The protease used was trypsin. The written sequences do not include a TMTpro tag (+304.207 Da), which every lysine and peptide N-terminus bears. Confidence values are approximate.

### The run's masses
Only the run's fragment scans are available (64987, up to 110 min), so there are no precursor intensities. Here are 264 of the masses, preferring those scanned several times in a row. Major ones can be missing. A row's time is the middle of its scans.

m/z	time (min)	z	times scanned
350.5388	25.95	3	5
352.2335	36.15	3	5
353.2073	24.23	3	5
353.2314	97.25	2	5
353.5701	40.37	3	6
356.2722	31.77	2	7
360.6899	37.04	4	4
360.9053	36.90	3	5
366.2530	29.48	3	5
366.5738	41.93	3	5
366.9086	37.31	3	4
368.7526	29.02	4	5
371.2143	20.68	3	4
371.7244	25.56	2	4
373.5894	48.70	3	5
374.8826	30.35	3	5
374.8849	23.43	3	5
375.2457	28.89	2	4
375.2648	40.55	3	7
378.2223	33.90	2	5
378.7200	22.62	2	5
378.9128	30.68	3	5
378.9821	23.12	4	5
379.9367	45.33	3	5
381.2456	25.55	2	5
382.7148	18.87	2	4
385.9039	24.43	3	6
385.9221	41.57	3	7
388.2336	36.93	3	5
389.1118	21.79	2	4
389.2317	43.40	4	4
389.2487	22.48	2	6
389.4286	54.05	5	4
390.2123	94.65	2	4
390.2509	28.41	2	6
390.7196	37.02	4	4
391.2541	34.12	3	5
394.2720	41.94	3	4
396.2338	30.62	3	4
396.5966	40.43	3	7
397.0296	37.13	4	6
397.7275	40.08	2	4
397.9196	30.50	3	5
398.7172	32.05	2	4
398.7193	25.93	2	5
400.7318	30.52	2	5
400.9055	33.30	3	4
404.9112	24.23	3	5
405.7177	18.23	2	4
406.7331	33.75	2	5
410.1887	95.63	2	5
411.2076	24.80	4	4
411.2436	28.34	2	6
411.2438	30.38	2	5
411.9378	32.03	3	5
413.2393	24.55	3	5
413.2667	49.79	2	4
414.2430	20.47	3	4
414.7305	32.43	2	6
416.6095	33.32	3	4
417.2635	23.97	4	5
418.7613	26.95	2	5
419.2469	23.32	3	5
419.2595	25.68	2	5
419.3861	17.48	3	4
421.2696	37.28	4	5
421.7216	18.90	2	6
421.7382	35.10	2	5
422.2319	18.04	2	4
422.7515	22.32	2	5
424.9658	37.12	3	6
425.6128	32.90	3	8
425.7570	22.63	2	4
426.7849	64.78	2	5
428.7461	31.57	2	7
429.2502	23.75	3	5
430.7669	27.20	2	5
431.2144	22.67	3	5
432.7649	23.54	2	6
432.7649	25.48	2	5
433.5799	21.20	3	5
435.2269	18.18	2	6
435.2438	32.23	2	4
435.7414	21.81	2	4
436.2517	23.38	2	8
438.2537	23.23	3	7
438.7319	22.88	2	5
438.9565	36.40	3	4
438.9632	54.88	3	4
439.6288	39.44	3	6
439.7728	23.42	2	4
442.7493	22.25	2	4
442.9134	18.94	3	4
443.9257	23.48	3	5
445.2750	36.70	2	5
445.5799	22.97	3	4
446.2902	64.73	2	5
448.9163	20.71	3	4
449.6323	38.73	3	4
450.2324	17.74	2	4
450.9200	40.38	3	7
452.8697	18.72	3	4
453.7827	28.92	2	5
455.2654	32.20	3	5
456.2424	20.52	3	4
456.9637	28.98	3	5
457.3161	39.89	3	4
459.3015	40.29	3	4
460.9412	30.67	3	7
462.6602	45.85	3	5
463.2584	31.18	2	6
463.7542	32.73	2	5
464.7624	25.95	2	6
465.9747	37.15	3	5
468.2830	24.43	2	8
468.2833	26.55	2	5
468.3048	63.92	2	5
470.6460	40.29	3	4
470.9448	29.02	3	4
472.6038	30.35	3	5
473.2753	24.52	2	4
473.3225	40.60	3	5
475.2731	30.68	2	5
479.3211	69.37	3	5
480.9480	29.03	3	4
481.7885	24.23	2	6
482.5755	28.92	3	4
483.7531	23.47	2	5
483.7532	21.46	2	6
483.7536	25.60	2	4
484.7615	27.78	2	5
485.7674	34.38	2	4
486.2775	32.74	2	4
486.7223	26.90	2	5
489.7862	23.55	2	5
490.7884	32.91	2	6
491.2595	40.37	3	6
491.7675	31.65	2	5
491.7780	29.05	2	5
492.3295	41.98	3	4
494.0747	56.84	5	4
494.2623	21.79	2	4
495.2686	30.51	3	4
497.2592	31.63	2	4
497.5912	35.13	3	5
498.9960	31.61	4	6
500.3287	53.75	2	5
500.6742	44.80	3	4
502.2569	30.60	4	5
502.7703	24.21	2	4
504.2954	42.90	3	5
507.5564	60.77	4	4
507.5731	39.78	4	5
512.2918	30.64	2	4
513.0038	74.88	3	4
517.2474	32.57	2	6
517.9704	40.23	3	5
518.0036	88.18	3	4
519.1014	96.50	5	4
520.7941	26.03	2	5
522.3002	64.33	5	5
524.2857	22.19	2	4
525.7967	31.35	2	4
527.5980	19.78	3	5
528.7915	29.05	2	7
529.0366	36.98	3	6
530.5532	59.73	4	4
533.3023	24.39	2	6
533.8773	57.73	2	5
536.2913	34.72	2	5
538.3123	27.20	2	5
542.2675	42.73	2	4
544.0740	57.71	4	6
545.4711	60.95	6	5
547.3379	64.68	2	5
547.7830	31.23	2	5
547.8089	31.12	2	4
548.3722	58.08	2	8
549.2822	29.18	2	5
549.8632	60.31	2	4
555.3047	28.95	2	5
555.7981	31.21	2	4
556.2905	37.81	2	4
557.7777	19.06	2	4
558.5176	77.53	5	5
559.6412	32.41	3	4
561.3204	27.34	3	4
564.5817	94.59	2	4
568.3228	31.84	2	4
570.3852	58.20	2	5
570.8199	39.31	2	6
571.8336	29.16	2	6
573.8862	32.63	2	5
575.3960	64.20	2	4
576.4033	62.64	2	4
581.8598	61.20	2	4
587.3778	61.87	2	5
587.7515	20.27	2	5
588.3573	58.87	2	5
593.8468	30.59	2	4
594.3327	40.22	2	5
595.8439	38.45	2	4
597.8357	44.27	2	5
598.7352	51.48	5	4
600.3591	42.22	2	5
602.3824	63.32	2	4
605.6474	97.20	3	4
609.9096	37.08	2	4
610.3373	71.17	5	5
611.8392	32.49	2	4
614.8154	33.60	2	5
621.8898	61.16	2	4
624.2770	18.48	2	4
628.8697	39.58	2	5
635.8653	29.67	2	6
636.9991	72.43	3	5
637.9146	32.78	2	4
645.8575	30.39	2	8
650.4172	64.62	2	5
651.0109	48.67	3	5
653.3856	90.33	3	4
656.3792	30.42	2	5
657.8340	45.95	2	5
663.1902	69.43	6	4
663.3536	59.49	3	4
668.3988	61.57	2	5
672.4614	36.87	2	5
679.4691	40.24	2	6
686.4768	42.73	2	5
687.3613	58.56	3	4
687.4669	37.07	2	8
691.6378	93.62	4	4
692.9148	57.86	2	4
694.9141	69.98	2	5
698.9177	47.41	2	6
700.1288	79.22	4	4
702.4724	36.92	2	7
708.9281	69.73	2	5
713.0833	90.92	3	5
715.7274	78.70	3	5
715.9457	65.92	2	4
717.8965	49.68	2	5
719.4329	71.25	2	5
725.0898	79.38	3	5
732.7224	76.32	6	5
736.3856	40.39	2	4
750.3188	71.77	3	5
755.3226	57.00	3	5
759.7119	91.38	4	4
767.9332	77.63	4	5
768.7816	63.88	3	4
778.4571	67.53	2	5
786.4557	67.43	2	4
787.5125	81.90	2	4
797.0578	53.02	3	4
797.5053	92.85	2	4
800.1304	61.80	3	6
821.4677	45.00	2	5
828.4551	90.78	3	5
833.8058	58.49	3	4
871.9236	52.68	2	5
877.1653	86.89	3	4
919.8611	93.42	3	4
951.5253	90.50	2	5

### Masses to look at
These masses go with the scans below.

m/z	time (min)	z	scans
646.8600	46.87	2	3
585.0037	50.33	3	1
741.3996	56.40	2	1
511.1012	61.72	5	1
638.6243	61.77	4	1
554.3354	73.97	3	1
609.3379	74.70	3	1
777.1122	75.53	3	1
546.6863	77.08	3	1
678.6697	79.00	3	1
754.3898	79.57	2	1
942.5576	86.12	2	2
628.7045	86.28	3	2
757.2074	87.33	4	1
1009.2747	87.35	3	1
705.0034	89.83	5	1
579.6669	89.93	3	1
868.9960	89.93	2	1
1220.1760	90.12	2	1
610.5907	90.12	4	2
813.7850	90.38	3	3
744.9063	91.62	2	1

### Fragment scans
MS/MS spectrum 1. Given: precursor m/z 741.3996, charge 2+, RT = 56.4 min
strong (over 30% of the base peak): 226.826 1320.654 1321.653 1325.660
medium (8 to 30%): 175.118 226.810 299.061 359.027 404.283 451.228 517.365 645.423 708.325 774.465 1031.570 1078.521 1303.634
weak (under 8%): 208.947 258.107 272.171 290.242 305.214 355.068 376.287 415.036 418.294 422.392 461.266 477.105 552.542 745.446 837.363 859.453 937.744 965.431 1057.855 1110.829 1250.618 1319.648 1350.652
Explained peaks:
- 404.283: b1
- 175.118: y1
- 1078.521: y8
- 708.325: y5
- 774.465: b4
- 451.228: y3
- 1031.570: b6
- 645.423: b3
- 517.365: b2
- 376.287: a1
- 965.431: y7
- 305.214: cleaved tag
- 837.363: y6
Best candidate: VLQEQEFER
ID confidence: 99%
Also possible: none close

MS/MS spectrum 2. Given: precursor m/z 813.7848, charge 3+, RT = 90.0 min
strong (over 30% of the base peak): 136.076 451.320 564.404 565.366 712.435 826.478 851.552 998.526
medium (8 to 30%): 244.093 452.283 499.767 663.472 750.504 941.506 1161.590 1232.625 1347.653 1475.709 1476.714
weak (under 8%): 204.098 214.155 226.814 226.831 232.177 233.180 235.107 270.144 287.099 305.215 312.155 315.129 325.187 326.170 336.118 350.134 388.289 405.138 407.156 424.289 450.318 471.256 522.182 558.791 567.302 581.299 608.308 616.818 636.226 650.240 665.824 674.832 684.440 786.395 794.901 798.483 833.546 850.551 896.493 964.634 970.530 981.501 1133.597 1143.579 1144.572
Explained peaks:
- 564.404: y2
- 451.320: y1
- 998.526: b6
- 851.552: y5
- 712.435: b3
- 565.366: b2
- 136.076: immonium Y
- 826.478: b4
- 750.504: y4
- 452.283: b1
- 1161.590: b7
- 663.472: y3
- 941.506: b5
- 1347.653: b9
- 244.093: internal DQ
- 1232.625: b8
- 1476.714: b10 M+1
- 1475.709: b10
- 315.129: internal ADQ
- 964.634: y6
- 1133.597: a7
- 981.501: b6-17
- 350.134: internal YAD
- 305.215: cleaved tag
- 407.156: internal N[Deamidated]GYA
- 1144.572: b7-17
- 287.099: internal NN[Deamidated]G
- 424.289: a1
- 235.107: internal YA
- 1143.579: b7-18
- 684.440: a3
- 970.530: a6
- 833.546: y5-18
- 798.483: a4
- 336.118: internal N[Deamidated]GY
Best candidate: FLFNN[Deamidated]GYADQITSVLK
ID confidence: 99%
Also possible: none close

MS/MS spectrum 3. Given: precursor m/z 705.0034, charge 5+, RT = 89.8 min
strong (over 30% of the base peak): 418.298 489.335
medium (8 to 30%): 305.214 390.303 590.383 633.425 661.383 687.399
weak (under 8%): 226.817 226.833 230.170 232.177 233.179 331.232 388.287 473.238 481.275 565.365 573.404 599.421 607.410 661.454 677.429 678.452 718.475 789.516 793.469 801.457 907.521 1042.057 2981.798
Explained peaks:
- 418.298: b1
- 390.303: a1
- 305.214: cleaved tag
- 661.454: y3
- 718.475: y4
- 801.457: b8^2
- 565.365: b2
- 907.521: b5
- 793.469: b4
- 331.232: y3^2
- 789.516: y5
- 481.275: internal PAGAAL
- 678.452: b3
Best candidate: LFIDNFDKYTDTPAGAALVAAGPKL
ID confidence: 90%
Also possible: none close

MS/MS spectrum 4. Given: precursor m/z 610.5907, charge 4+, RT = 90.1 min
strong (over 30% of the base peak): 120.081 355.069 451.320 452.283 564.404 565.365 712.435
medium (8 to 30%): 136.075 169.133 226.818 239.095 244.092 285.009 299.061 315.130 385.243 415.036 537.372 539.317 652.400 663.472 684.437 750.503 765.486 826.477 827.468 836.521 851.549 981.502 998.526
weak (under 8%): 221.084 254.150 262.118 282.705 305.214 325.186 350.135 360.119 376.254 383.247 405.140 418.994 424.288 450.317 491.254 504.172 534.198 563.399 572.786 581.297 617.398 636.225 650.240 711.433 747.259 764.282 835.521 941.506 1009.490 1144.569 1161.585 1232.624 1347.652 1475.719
Same neutral mass as scan 2, in a different charge state and at about the same time. Shared peaks include that scan's b8, b9, b10, y1, y2, y3, y4 and y5.
Explained peaks:
- 564.404: y2
- 565.365: b2
- 451.320: y1
- 452.283: b1
- 712.435: b3
- 120.081: immonium F
- 998.526: b6
- 136.075: immonium Y
- 826.477: b4
- 750.503: y4
- 851.549: y5
- 663.472: y3
- 315.130: internal ADQ
- 244.092: internal DQ
- 981.502: b6-17
- 537.372: a2
- 684.437: a3
- 1161.585: b7
- 424.288: a1
- 305.214: cleaved tag
- 262.118: internal FN
- 1347.652: b9
- 282.705: y2^2
- 941.506: b5
- 1232.624: b8
- 1144.569: b7-17
- 350.135: internal YAD
- 1475.719: b10
Best candidate: FLFNN[Deamidated]GYADQITSVLK
ID confidence: 95%
Also possible: none close

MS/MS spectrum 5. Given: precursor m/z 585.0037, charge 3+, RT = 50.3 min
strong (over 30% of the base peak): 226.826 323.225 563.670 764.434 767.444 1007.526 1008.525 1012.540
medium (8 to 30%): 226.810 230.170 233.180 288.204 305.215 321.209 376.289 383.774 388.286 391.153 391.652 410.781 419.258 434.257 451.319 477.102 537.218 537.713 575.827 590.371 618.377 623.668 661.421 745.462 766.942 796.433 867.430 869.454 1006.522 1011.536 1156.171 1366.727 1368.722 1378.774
Explained peaks: no assignments
Best candidate: none found

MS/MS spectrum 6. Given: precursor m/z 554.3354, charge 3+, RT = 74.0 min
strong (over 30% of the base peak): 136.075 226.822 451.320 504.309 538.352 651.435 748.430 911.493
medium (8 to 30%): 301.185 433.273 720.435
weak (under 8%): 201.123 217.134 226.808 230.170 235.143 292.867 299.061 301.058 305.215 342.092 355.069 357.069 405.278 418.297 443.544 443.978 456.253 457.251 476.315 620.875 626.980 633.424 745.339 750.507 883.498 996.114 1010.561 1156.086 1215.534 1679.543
Explained peaks:
- 748.430: b4
- 504.309: b2
- 538.352: y2
- 136.075: immonium Y
- 911.493: b5
- 651.435: y3
- 451.320: y1
- 433.273: b1
- 720.435: a4
- 883.498: a5
- 476.315: a2
- 305.215: cleaved tag
- 750.507: y4
- 1010.561: b6
- 405.278: a1
- 201.123: internal IS
- 633.424: y3-18
Best candidate: QAPFYVISK
ID confidence: 99%
Also possible: none close

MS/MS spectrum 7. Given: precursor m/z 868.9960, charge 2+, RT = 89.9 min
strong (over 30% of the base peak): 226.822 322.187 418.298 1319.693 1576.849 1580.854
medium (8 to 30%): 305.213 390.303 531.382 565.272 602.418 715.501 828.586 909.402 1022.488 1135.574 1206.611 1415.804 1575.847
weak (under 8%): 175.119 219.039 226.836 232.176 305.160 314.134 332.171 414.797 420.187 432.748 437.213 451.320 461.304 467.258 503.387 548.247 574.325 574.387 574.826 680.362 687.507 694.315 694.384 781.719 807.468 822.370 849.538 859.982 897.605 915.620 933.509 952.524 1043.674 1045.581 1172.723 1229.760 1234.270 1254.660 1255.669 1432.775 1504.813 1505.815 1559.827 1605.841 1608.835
Explained peaks:
- 322.187: y2
- 418.298: b1
- 1319.693: y12
- 531.382: b2
- 602.418: b3
- 715.501: b4
- 1206.611: y11
- 565.272: y5
- 390.303: a1
- 909.402: y8
- 828.586: b5
- 1415.804: b11
- 1135.574: y10
- 1022.488: y9
- 305.213: cleaved tag
- 175.119: y1
- 915.620: b6
- 305.160: y2-17
- 687.507: a4
- 437.213: y3
- 503.387: a2
- 1172.723: b8
- 822.370: y7
- 694.315: y6
- 859.982: p-18^2
- 420.187: y3-17
- 897.605: b6-18
- 1043.674: b7
- 548.247: y5-17
Best candidate: LIALLSQEGADFR
ID confidence: 99%
Also possible: none close

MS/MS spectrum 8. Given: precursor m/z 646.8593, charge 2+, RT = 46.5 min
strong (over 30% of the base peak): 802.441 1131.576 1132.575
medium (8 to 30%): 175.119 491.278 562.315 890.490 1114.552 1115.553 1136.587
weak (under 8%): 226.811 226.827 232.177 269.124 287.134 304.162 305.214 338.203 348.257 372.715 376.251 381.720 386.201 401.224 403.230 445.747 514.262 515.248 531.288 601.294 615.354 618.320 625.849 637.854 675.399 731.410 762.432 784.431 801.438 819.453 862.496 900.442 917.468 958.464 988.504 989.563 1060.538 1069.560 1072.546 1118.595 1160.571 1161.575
Explained peaks:
- 802.441: y8
- 175.119: y1
- 890.490: b7
- 491.278: b2
- 562.315: b3
- 675.399: b4
- 917.468: y9
- 819.453: b6
- 618.320: y6
- 376.251: b1
- 989.563: b8
- 1118.595: b9
- 531.288: y5
- 762.432: b5
- 287.134: y2-17
- 731.410: y7
- 637.854: p-18^2
- 305.214: cleaved tag
- 304.162: y2
- 862.496: a7
- 386.201: y3-17
- 348.257: a1
- 900.442: y9-17
- 801.438: b6-18
- 514.262: y5-17
- 601.294: y6-17
- 403.230: y3
- 784.431: y8-18
Best candidate: ADAISGAVER
ID confidence: 99%
Also possible: none close

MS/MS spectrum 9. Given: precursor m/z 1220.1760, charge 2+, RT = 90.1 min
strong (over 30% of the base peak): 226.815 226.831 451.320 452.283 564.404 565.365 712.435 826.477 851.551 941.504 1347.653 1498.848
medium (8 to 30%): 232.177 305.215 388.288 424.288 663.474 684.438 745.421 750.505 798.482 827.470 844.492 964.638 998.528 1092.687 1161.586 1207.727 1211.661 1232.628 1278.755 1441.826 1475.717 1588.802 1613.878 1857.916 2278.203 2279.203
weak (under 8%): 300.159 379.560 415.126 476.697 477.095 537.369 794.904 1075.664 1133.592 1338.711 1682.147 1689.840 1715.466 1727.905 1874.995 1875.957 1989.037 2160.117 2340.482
Same neutral mass as scan 4, at another charge and at about the same time. Recurring here: that scan's b8, b9, b10, y1, y2, y3, y4 and y5.
Explained peaks:
- 941.504: b5
- 451.320: y1
- 452.283: b1
- 564.404: y2
- 565.365: b2
- 851.551: y5
- 1498.848: y11
- 826.477: b4
- 712.435: b3
- 1347.653: b9
- 750.505: y4
- 1092.687: y7
- 663.474: y3
- 305.215: cleaved tag
- 1161.586: b7
- 998.528: b6
- 1613.878: y12
- 1232.628: b8
- 424.288: a1
- 1475.717: b10
- 964.638: y6
- 1588.802: b11
- 684.438: a3
- 1857.916: b14-18
- 1211.661: p-17^2
- 1278.755: y9
- 1207.727: y8
- 798.482: a4
- 1441.826: y10
- 1075.664: y7-17
- 537.369: a2
- 1874.995: y14
- 1875.957: b14
- 1989.037: b15
- 1133.592: a7
- 1689.840: b12
- 1727.905: y13
Best candidate: FLFNN[Deamidated]GYADQITSVLK
ID confidence: 99%
Also possible: none close

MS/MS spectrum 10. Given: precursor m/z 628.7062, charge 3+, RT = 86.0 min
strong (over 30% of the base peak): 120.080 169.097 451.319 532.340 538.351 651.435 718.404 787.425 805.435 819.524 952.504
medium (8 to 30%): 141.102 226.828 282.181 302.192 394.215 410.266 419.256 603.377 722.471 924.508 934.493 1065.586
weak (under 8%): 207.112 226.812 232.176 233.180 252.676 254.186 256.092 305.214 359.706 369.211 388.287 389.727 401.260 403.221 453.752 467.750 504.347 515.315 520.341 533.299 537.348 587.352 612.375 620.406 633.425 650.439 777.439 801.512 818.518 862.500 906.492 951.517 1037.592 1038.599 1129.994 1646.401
Explained peaks:
- 538.351: y2
- 819.524: y5
- 805.435: b5
- 952.504: b6
- 120.080: immonium F
- 651.435: y3
- 718.404: b4
- 787.425: b5-18
- 532.340: b2
- 451.319: y1
- 169.097: internal PA
- 722.471: y4
- 410.266: y5^2
- 419.256: b1
- 1065.586: b7
- 924.508: a6
- 934.493: b6-18
- 603.377: b3
- 141.102: internal PA-28
- 282.181: internal LPA
- 369.211: internal PALS
- 504.347: a2
- 305.214: cleaved tag
- 1038.599: a7 M+1
- 801.512: y5-18
- 777.439: a5
- 1037.592: a7
- 401.260: y5-18^2
- 633.425: y3-18
- 515.315: b2-17
- 520.341: y2-18
Best candidate: NIADSFLPALSK
ID confidence: 99%
Also possible: none close

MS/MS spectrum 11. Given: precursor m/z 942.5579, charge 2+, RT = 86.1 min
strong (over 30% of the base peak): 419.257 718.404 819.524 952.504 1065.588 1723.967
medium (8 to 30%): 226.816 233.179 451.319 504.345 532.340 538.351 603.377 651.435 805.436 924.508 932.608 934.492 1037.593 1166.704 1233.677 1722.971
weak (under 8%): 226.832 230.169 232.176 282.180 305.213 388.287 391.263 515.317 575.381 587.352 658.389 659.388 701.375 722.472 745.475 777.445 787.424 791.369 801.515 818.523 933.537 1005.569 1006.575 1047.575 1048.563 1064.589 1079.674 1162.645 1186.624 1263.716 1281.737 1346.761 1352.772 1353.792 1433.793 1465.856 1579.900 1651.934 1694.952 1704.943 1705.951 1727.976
The same neutral mass as scan 10, in a different charge state and at about the same time. Shared peaks include scan 10's b5, b6, b7, y1, y2, y3, y4 and y5.
Explained peaks:
- 819.524: y5
- 1065.588: b7
- 952.504: b6
- 718.404: b4
- 419.257: b1
- 538.351: y2
- 805.436: b5
- 451.319: y1
- 651.435: y3
- 932.608: y6
- 532.340: b2
- 603.377: b3
- 1166.704: y8
- 924.508: a6
- 934.492: b6-18
- 1233.677: b9
- 504.345: a2
- 1037.593: a7
- 1352.772: y10
- 1346.761: b10
- 1281.737: y9
- 722.472: y4
- 305.213: cleaved tag
- 1079.674: y7
- 787.424: b5-18
- 801.515: y5-18
- 1465.856: y11
- 391.263: a1
- 1047.575: b7-18
- 282.180: internal LPA
- 1162.645: b8
- 1433.793: b11
- 701.375: b4-17
- 515.317: b2-17
- 1263.716: y9-18
- 1048.563: b7-17
- 777.445: a5
- 575.381: a3
Best candidate: NIADSFLPALSK
ID confidence: 99%
Also possible: none close

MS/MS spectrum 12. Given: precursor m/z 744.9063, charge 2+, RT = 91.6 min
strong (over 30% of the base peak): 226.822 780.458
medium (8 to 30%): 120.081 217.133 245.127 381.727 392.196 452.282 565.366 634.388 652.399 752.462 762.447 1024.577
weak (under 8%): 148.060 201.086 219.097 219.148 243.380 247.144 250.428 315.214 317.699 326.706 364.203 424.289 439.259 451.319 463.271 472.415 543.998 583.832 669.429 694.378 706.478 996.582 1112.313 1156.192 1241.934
Explained peaks:
- 780.458: b4
- 762.447: b4-18
- 565.366: b2
- 217.133: internal PF-28
- 1024.577: b6
- 452.282: b1
- 245.127: internal PF
- 652.399: b3
- 634.388: b3-18
- 392.196: internal PFF
- 752.462: a4
- 120.081: immonium F
- 219.148: internal FV-28
- 219.097: y2
- 996.582: a6
- 247.144: internal FV
- 148.060: y1
- 201.086: y2-18
- 424.289: a1
Best candidate: FLSQPFFVAE
ID confidence: 99%
Also possible: none close

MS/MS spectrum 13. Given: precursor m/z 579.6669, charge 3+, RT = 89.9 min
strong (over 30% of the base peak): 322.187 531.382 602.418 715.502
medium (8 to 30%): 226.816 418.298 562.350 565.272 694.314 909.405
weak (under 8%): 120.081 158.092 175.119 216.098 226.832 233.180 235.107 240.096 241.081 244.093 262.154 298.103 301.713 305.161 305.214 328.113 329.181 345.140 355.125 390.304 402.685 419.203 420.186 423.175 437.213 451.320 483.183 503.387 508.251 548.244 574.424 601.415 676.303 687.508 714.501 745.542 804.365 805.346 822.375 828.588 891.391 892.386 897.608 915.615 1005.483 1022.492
The same neutral mass as scan 7, at another charge and at about the same time. The peaks in common include that scan's y1, y2, y3, y5, y6, y7, y8 and y9.
Explained peaks:
- 602.418: b3
- 715.502: b4
- 322.187: y2
- 531.382: b2
- 565.272: y5
- 418.298: b1
- 909.405: y8
- 694.314: y6
- 822.375: y7
- 805.346: y7-17
- 390.304: a1
- 828.588: b5
- 175.119: y1
- 687.508: a4
- 216.098: internal SQ
- 437.213: y3
- 305.214: cleaved tag
- 305.161: y2-17
- 1022.492: y9
- 676.303: y6-18
- 574.424: a3
- 897.608: b6-18
- 892.386: y8-17
- 158.092: y1-17
- 345.140: internal SQE
- 503.387: a2
- 420.186: y3-17
- 915.615: b6
- 548.244: y5-17
- 804.365: y7-18
- 402.685: y7-18^2
- 891.391: y8-18
- 120.081: immonium F
- 508.251: y4
- 244.093: internal GAD
- 329.181: internal LSQ
- 419.203: y3-18
Best candidate: LIALLSQEGADFR
ID confidence: 99%
Also possible: none close

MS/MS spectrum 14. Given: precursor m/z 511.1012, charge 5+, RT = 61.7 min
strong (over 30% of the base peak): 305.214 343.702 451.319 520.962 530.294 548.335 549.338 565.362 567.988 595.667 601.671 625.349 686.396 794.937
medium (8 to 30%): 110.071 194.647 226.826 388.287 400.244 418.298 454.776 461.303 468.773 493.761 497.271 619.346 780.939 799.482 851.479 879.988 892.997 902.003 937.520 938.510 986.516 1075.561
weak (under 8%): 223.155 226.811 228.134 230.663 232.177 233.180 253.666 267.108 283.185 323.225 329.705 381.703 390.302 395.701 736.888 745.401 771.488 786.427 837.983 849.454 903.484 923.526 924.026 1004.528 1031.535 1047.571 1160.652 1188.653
Explained peaks:
- 565.362: y2
- 451.319: y1
- 601.671: b13^3
- 567.988: b12^3
- 549.338: b2
- 686.396: b3
- 343.702: b3^2
- 530.294: b11^3
- 548.335: y2-17
- 625.349: b14^3
- 305.214: cleaved tag
- 794.937: b11^2
- 892.997: b13-18^2
- 799.482: b4
- 110.071: immonium H
- 418.298: b1
- 851.479: b12^2
- 902.003: b13^2
- 468.773: b5^2
- 497.271: b10^3
- 400.244: b4^2
- 937.520: b14^2
- 745.401: b10^2
- 283.185: y2^2
- 736.888: b10-17^2
- 1047.571: b6-18
- 786.427: b11-17^2
- 771.488: a4
- 390.302: a1
- 228.134: internal LN
- 267.108: internal HE
Best candidate: LMHIHENRPGVLTALNK
ID confidence: 99%
Also possible: none close

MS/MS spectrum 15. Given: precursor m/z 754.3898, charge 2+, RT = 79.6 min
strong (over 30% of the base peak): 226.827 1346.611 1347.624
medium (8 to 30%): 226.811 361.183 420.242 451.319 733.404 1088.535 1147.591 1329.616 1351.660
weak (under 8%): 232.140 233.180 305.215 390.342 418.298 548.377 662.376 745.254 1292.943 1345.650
Explained peaks:
- 361.183: y3
- 1088.535: y9
- 733.404: b4
- 1147.591: b7
- 420.242: b1
- 232.140: y2
- 305.215: cleaved tag
Best candidate: DIEAWLDEGR
ID confidence: 99%
Also possible: none close

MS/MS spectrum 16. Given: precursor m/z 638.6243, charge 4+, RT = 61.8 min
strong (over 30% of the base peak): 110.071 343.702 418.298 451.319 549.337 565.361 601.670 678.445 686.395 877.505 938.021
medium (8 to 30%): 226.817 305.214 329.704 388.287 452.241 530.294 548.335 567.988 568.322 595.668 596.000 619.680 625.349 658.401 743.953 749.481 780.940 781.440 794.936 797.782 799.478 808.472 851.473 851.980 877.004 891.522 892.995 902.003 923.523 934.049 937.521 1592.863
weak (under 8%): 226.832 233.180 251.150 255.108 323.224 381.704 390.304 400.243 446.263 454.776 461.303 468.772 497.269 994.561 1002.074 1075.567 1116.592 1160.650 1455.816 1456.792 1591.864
Same neutral mass as scan 14, in a different charge state and at about the same time. Recurring here: scan 14's b12^2, b12^3, b13^2, b13^3, b14^2, b14^3, y1 and y2.
Explained peaks:
- 565.361: y2
- 549.337: b2
- 686.395: b3
- 451.319: y1
- 110.071: immonium H
- 877.505: y13^2 M+1
- 343.702: b3^2
- 938.021: b14^2 M+1
- 418.298: b1
- 678.445: y3
- 601.670: b13^3
- 877.004: y13^2
- 902.003: b13^2
- 625.349: b14^3
- 799.478: b4
- 568.322: b12^3 M+1
- 937.521: b14^2
- 305.214: cleaved tag
- 567.988: b12^3
- 794.936: b11^2
- 530.294: b11^3
- 892.995: b13-18^2
- 851.980: b12^2 M+1
- 808.472: y12^2
- 548.335: y2-17
- 658.401: a3
- 851.473: b12^2
- 749.481: y4
- 743.953: y11^2
- 468.772: b5^2
- 497.269: b10^3
- 400.243: b4^2
- 251.150: internal HI
- 390.304: a1
- 1002.074: y15^2
Best candidate: LMHIHENRPGVLTALNK
ID confidence: 99%
Also possible: none close

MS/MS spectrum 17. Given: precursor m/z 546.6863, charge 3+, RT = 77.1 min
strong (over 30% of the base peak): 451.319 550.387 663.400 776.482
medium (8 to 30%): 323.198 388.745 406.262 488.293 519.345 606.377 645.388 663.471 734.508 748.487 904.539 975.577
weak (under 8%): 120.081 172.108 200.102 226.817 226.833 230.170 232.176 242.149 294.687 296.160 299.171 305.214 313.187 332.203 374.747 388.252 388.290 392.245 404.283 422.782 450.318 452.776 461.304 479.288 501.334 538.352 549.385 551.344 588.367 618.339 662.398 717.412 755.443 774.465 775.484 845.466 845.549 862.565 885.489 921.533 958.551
Explained peaks:
- 663.400: b4
- 451.319: y1
- 550.387: y2
- 776.482: b5
- 663.471: y3
- 606.377: b3
- 734.508: y4
- 519.345: b2
- 748.487: a5
- 406.262: b1
- 975.577: b7
- 904.539: b6
- 645.388: b4-18
- 305.214: cleaved tag
- 588.367: b3-18
- 242.149: internal IQ
- 200.102: internal QA
- 501.334: b2-18
- 172.108: internal QA-28
- 313.187: internal IQA
- 958.551: b7-17
- 862.565: y5
- 299.171: internal GIQ
Best candidate: TISGIQALVK
ID confidence: 99%
Also possible: none close

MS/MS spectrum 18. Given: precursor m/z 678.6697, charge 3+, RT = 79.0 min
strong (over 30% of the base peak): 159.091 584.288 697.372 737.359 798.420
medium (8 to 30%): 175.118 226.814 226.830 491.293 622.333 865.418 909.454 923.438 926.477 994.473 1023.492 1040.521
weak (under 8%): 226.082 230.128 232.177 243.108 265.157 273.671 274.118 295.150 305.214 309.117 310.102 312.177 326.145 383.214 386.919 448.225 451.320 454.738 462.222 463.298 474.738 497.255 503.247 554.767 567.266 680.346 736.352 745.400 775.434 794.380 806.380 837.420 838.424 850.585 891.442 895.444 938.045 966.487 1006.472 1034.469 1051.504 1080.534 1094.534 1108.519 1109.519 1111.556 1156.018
Explained peaks:
- 737.359: b3
- 584.288: y5
- 159.091: immonium W
- 697.372: y6
- 798.420: y7
- 491.293: b1
- 622.333: b2
- 923.438: b4
- 994.473: b5
- 175.118: y1
- 926.477: y8
- 1040.521: y9
- 1023.492: y9-17
- 909.454: y8-17
- 497.255: y4
- 312.177: y2
- 895.444: a4
- 1111.556: y10
- 383.214: y3
- 305.214: cleaved tag
- 463.298: a1
- 680.346: y6-17
- 243.108: internal NQ
- 567.266: y5-17
- 1094.534: y10-17
- 1108.519: b6
- 295.150: y2-17
- 966.487: a5
- 454.738: y8-18^2
Best candidate: WMDWANQTLSNAHR
ID confidence: 99%
Also possible: none close

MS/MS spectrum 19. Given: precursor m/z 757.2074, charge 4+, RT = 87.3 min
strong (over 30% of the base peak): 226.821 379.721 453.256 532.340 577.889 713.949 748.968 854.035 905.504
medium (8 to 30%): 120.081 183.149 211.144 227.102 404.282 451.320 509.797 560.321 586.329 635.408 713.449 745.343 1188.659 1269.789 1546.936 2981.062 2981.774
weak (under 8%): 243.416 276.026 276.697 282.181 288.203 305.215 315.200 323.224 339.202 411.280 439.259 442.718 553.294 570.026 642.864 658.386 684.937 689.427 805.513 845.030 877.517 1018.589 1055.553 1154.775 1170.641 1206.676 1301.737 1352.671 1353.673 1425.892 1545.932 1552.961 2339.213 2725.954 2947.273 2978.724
Explained peaks:
- 854.035: y11^2
- 532.340: b2
- 905.504: b5
- 577.889: y5^2
- 748.968: y9^2
- 713.949: y8^2 M+1
- 713.449: y8^2
- 120.081: immonium F
- 635.408: y6^2
- 451.320: y1
- 183.149: internal LP-28
- 1188.659: b8-18
- 404.282: b1
- 227.102: internal PE
- 211.144: internal LP
- 805.513: y10^2
- 1018.589: b6
- 553.294: internal PIAGVD
- 282.181: internal PIA
- 305.215: cleaved tag
- 1206.676: b8
- 339.202: internal PIAG
- 845.030: y11-18^2
- 1301.737: b9-18
- 684.937: y7^2
- 1425.892: y8
- 1154.775: y5
Best candidate: VQPEFLTSLPIAGVDGTLKK
ID confidence: 99%
Also possible: none close

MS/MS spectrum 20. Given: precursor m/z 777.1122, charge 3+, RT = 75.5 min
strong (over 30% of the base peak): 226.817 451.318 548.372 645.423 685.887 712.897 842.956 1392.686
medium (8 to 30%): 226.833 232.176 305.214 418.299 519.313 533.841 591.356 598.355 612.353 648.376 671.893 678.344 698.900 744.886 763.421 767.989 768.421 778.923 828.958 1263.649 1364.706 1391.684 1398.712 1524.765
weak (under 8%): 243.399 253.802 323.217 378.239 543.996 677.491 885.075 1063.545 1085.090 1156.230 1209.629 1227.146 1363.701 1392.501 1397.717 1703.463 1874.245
Explained peaks:
- 645.423: y3
- 451.318: y1
- 548.372: y2
- 842.956: b8^2
- 685.887: b6^2
- 612.353: b5^2
- 778.923: b7^2
- 305.214: cleaved tag
- 519.313: b4^2
- 323.217: y3^2
Best candidate: DGKQWFWQPPK
ID confidence: 95%
Also possible: none close

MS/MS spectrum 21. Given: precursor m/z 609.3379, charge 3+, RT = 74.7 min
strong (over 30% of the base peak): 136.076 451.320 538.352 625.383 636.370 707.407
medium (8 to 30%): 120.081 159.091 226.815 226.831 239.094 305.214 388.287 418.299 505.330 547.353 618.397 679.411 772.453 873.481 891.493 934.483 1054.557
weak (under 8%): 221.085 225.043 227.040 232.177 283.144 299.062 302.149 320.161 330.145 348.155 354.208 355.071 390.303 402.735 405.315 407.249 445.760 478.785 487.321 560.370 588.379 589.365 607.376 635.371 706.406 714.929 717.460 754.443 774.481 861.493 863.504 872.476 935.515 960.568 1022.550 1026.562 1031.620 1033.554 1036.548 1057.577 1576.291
Explained peaks:
- 707.407: b4
- 625.383: y3
- 636.370: b3
- 451.320: y1
- 538.352: y2
- 136.076: immonium Y
- 873.481: b6-18
- 772.453: y4
- 120.081: immonium F
- 891.493: b6
- 505.330: b2
- 305.214: cleaved tag
- 418.299: b1
- 679.411: a4
- 1054.557: b7
- 1026.562: a7
- 330.145: internal PSY-18
- 348.155: internal PSY
- 1022.550: y6
- 487.321: b2-18
- 1036.548: b7-18
- 607.376: y3-18
- 390.303: a1
- 935.515: y5
- 754.443: y4-18
Best candidate: LSMAPSYFSSK
ID confidence: 99%
Also possible: none close

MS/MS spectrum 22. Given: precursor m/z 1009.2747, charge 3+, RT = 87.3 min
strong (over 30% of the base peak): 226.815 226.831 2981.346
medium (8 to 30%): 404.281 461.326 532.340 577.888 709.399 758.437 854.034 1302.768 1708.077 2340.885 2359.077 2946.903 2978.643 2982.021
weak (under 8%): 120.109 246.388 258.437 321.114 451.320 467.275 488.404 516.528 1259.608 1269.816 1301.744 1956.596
The same neutral mass as scan 19, at another charge and at about the same time. Recurring here: scan 19's b1, b2, y1, y5^2 and y11^2.
Explained peaks:
- 532.340: b2
- 854.034: y11^2
- 404.281: b1
- 577.888: y5^2
- 1302.768: y19-18^2
- 758.437: b4
- 451.320: y1
- 1301.744: b9-18
- 1269.816: y6
Best candidate: VQPEFLTSLPIAGVDGTLKK
ID confidence: 90%
Also possible: none close

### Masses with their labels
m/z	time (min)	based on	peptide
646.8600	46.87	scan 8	ADAISGAVER
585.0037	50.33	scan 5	unknown
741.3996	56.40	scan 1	VLQEQEFER
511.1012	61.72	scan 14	LMHIHENRPGVLTALNK
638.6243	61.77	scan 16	LMHIHENRPGVLTALNK
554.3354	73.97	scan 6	QAPFYVISK
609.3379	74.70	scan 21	LSMAPSYFSSK
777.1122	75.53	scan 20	DGKQWFWQPPK
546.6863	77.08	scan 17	TISGIQALVK
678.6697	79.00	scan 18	WMDWANQTLSNAHR
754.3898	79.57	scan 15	DIEAWLDEGR
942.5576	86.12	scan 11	NIADSFLPALSK
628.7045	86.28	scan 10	NIADSFLPALSK
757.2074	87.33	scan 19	VQPEFLTSLPIAGVDGTLKK
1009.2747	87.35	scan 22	VQPEFLTSLPIAGVDGTLKK
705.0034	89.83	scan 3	LFIDNFDKYTDTPAGAALVAAGPKL
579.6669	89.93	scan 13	LIALLSQEGADFR
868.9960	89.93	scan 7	LIALLSQEGADFR
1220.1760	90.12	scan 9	FLFNN[Deamidated]GYADQITSVLK
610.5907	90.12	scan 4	FLFNN[Deamidated]GYADQITSVLK
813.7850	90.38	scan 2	FLFNN[Deamidated]GYADQITSVLK
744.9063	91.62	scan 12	FLSQPFFVAE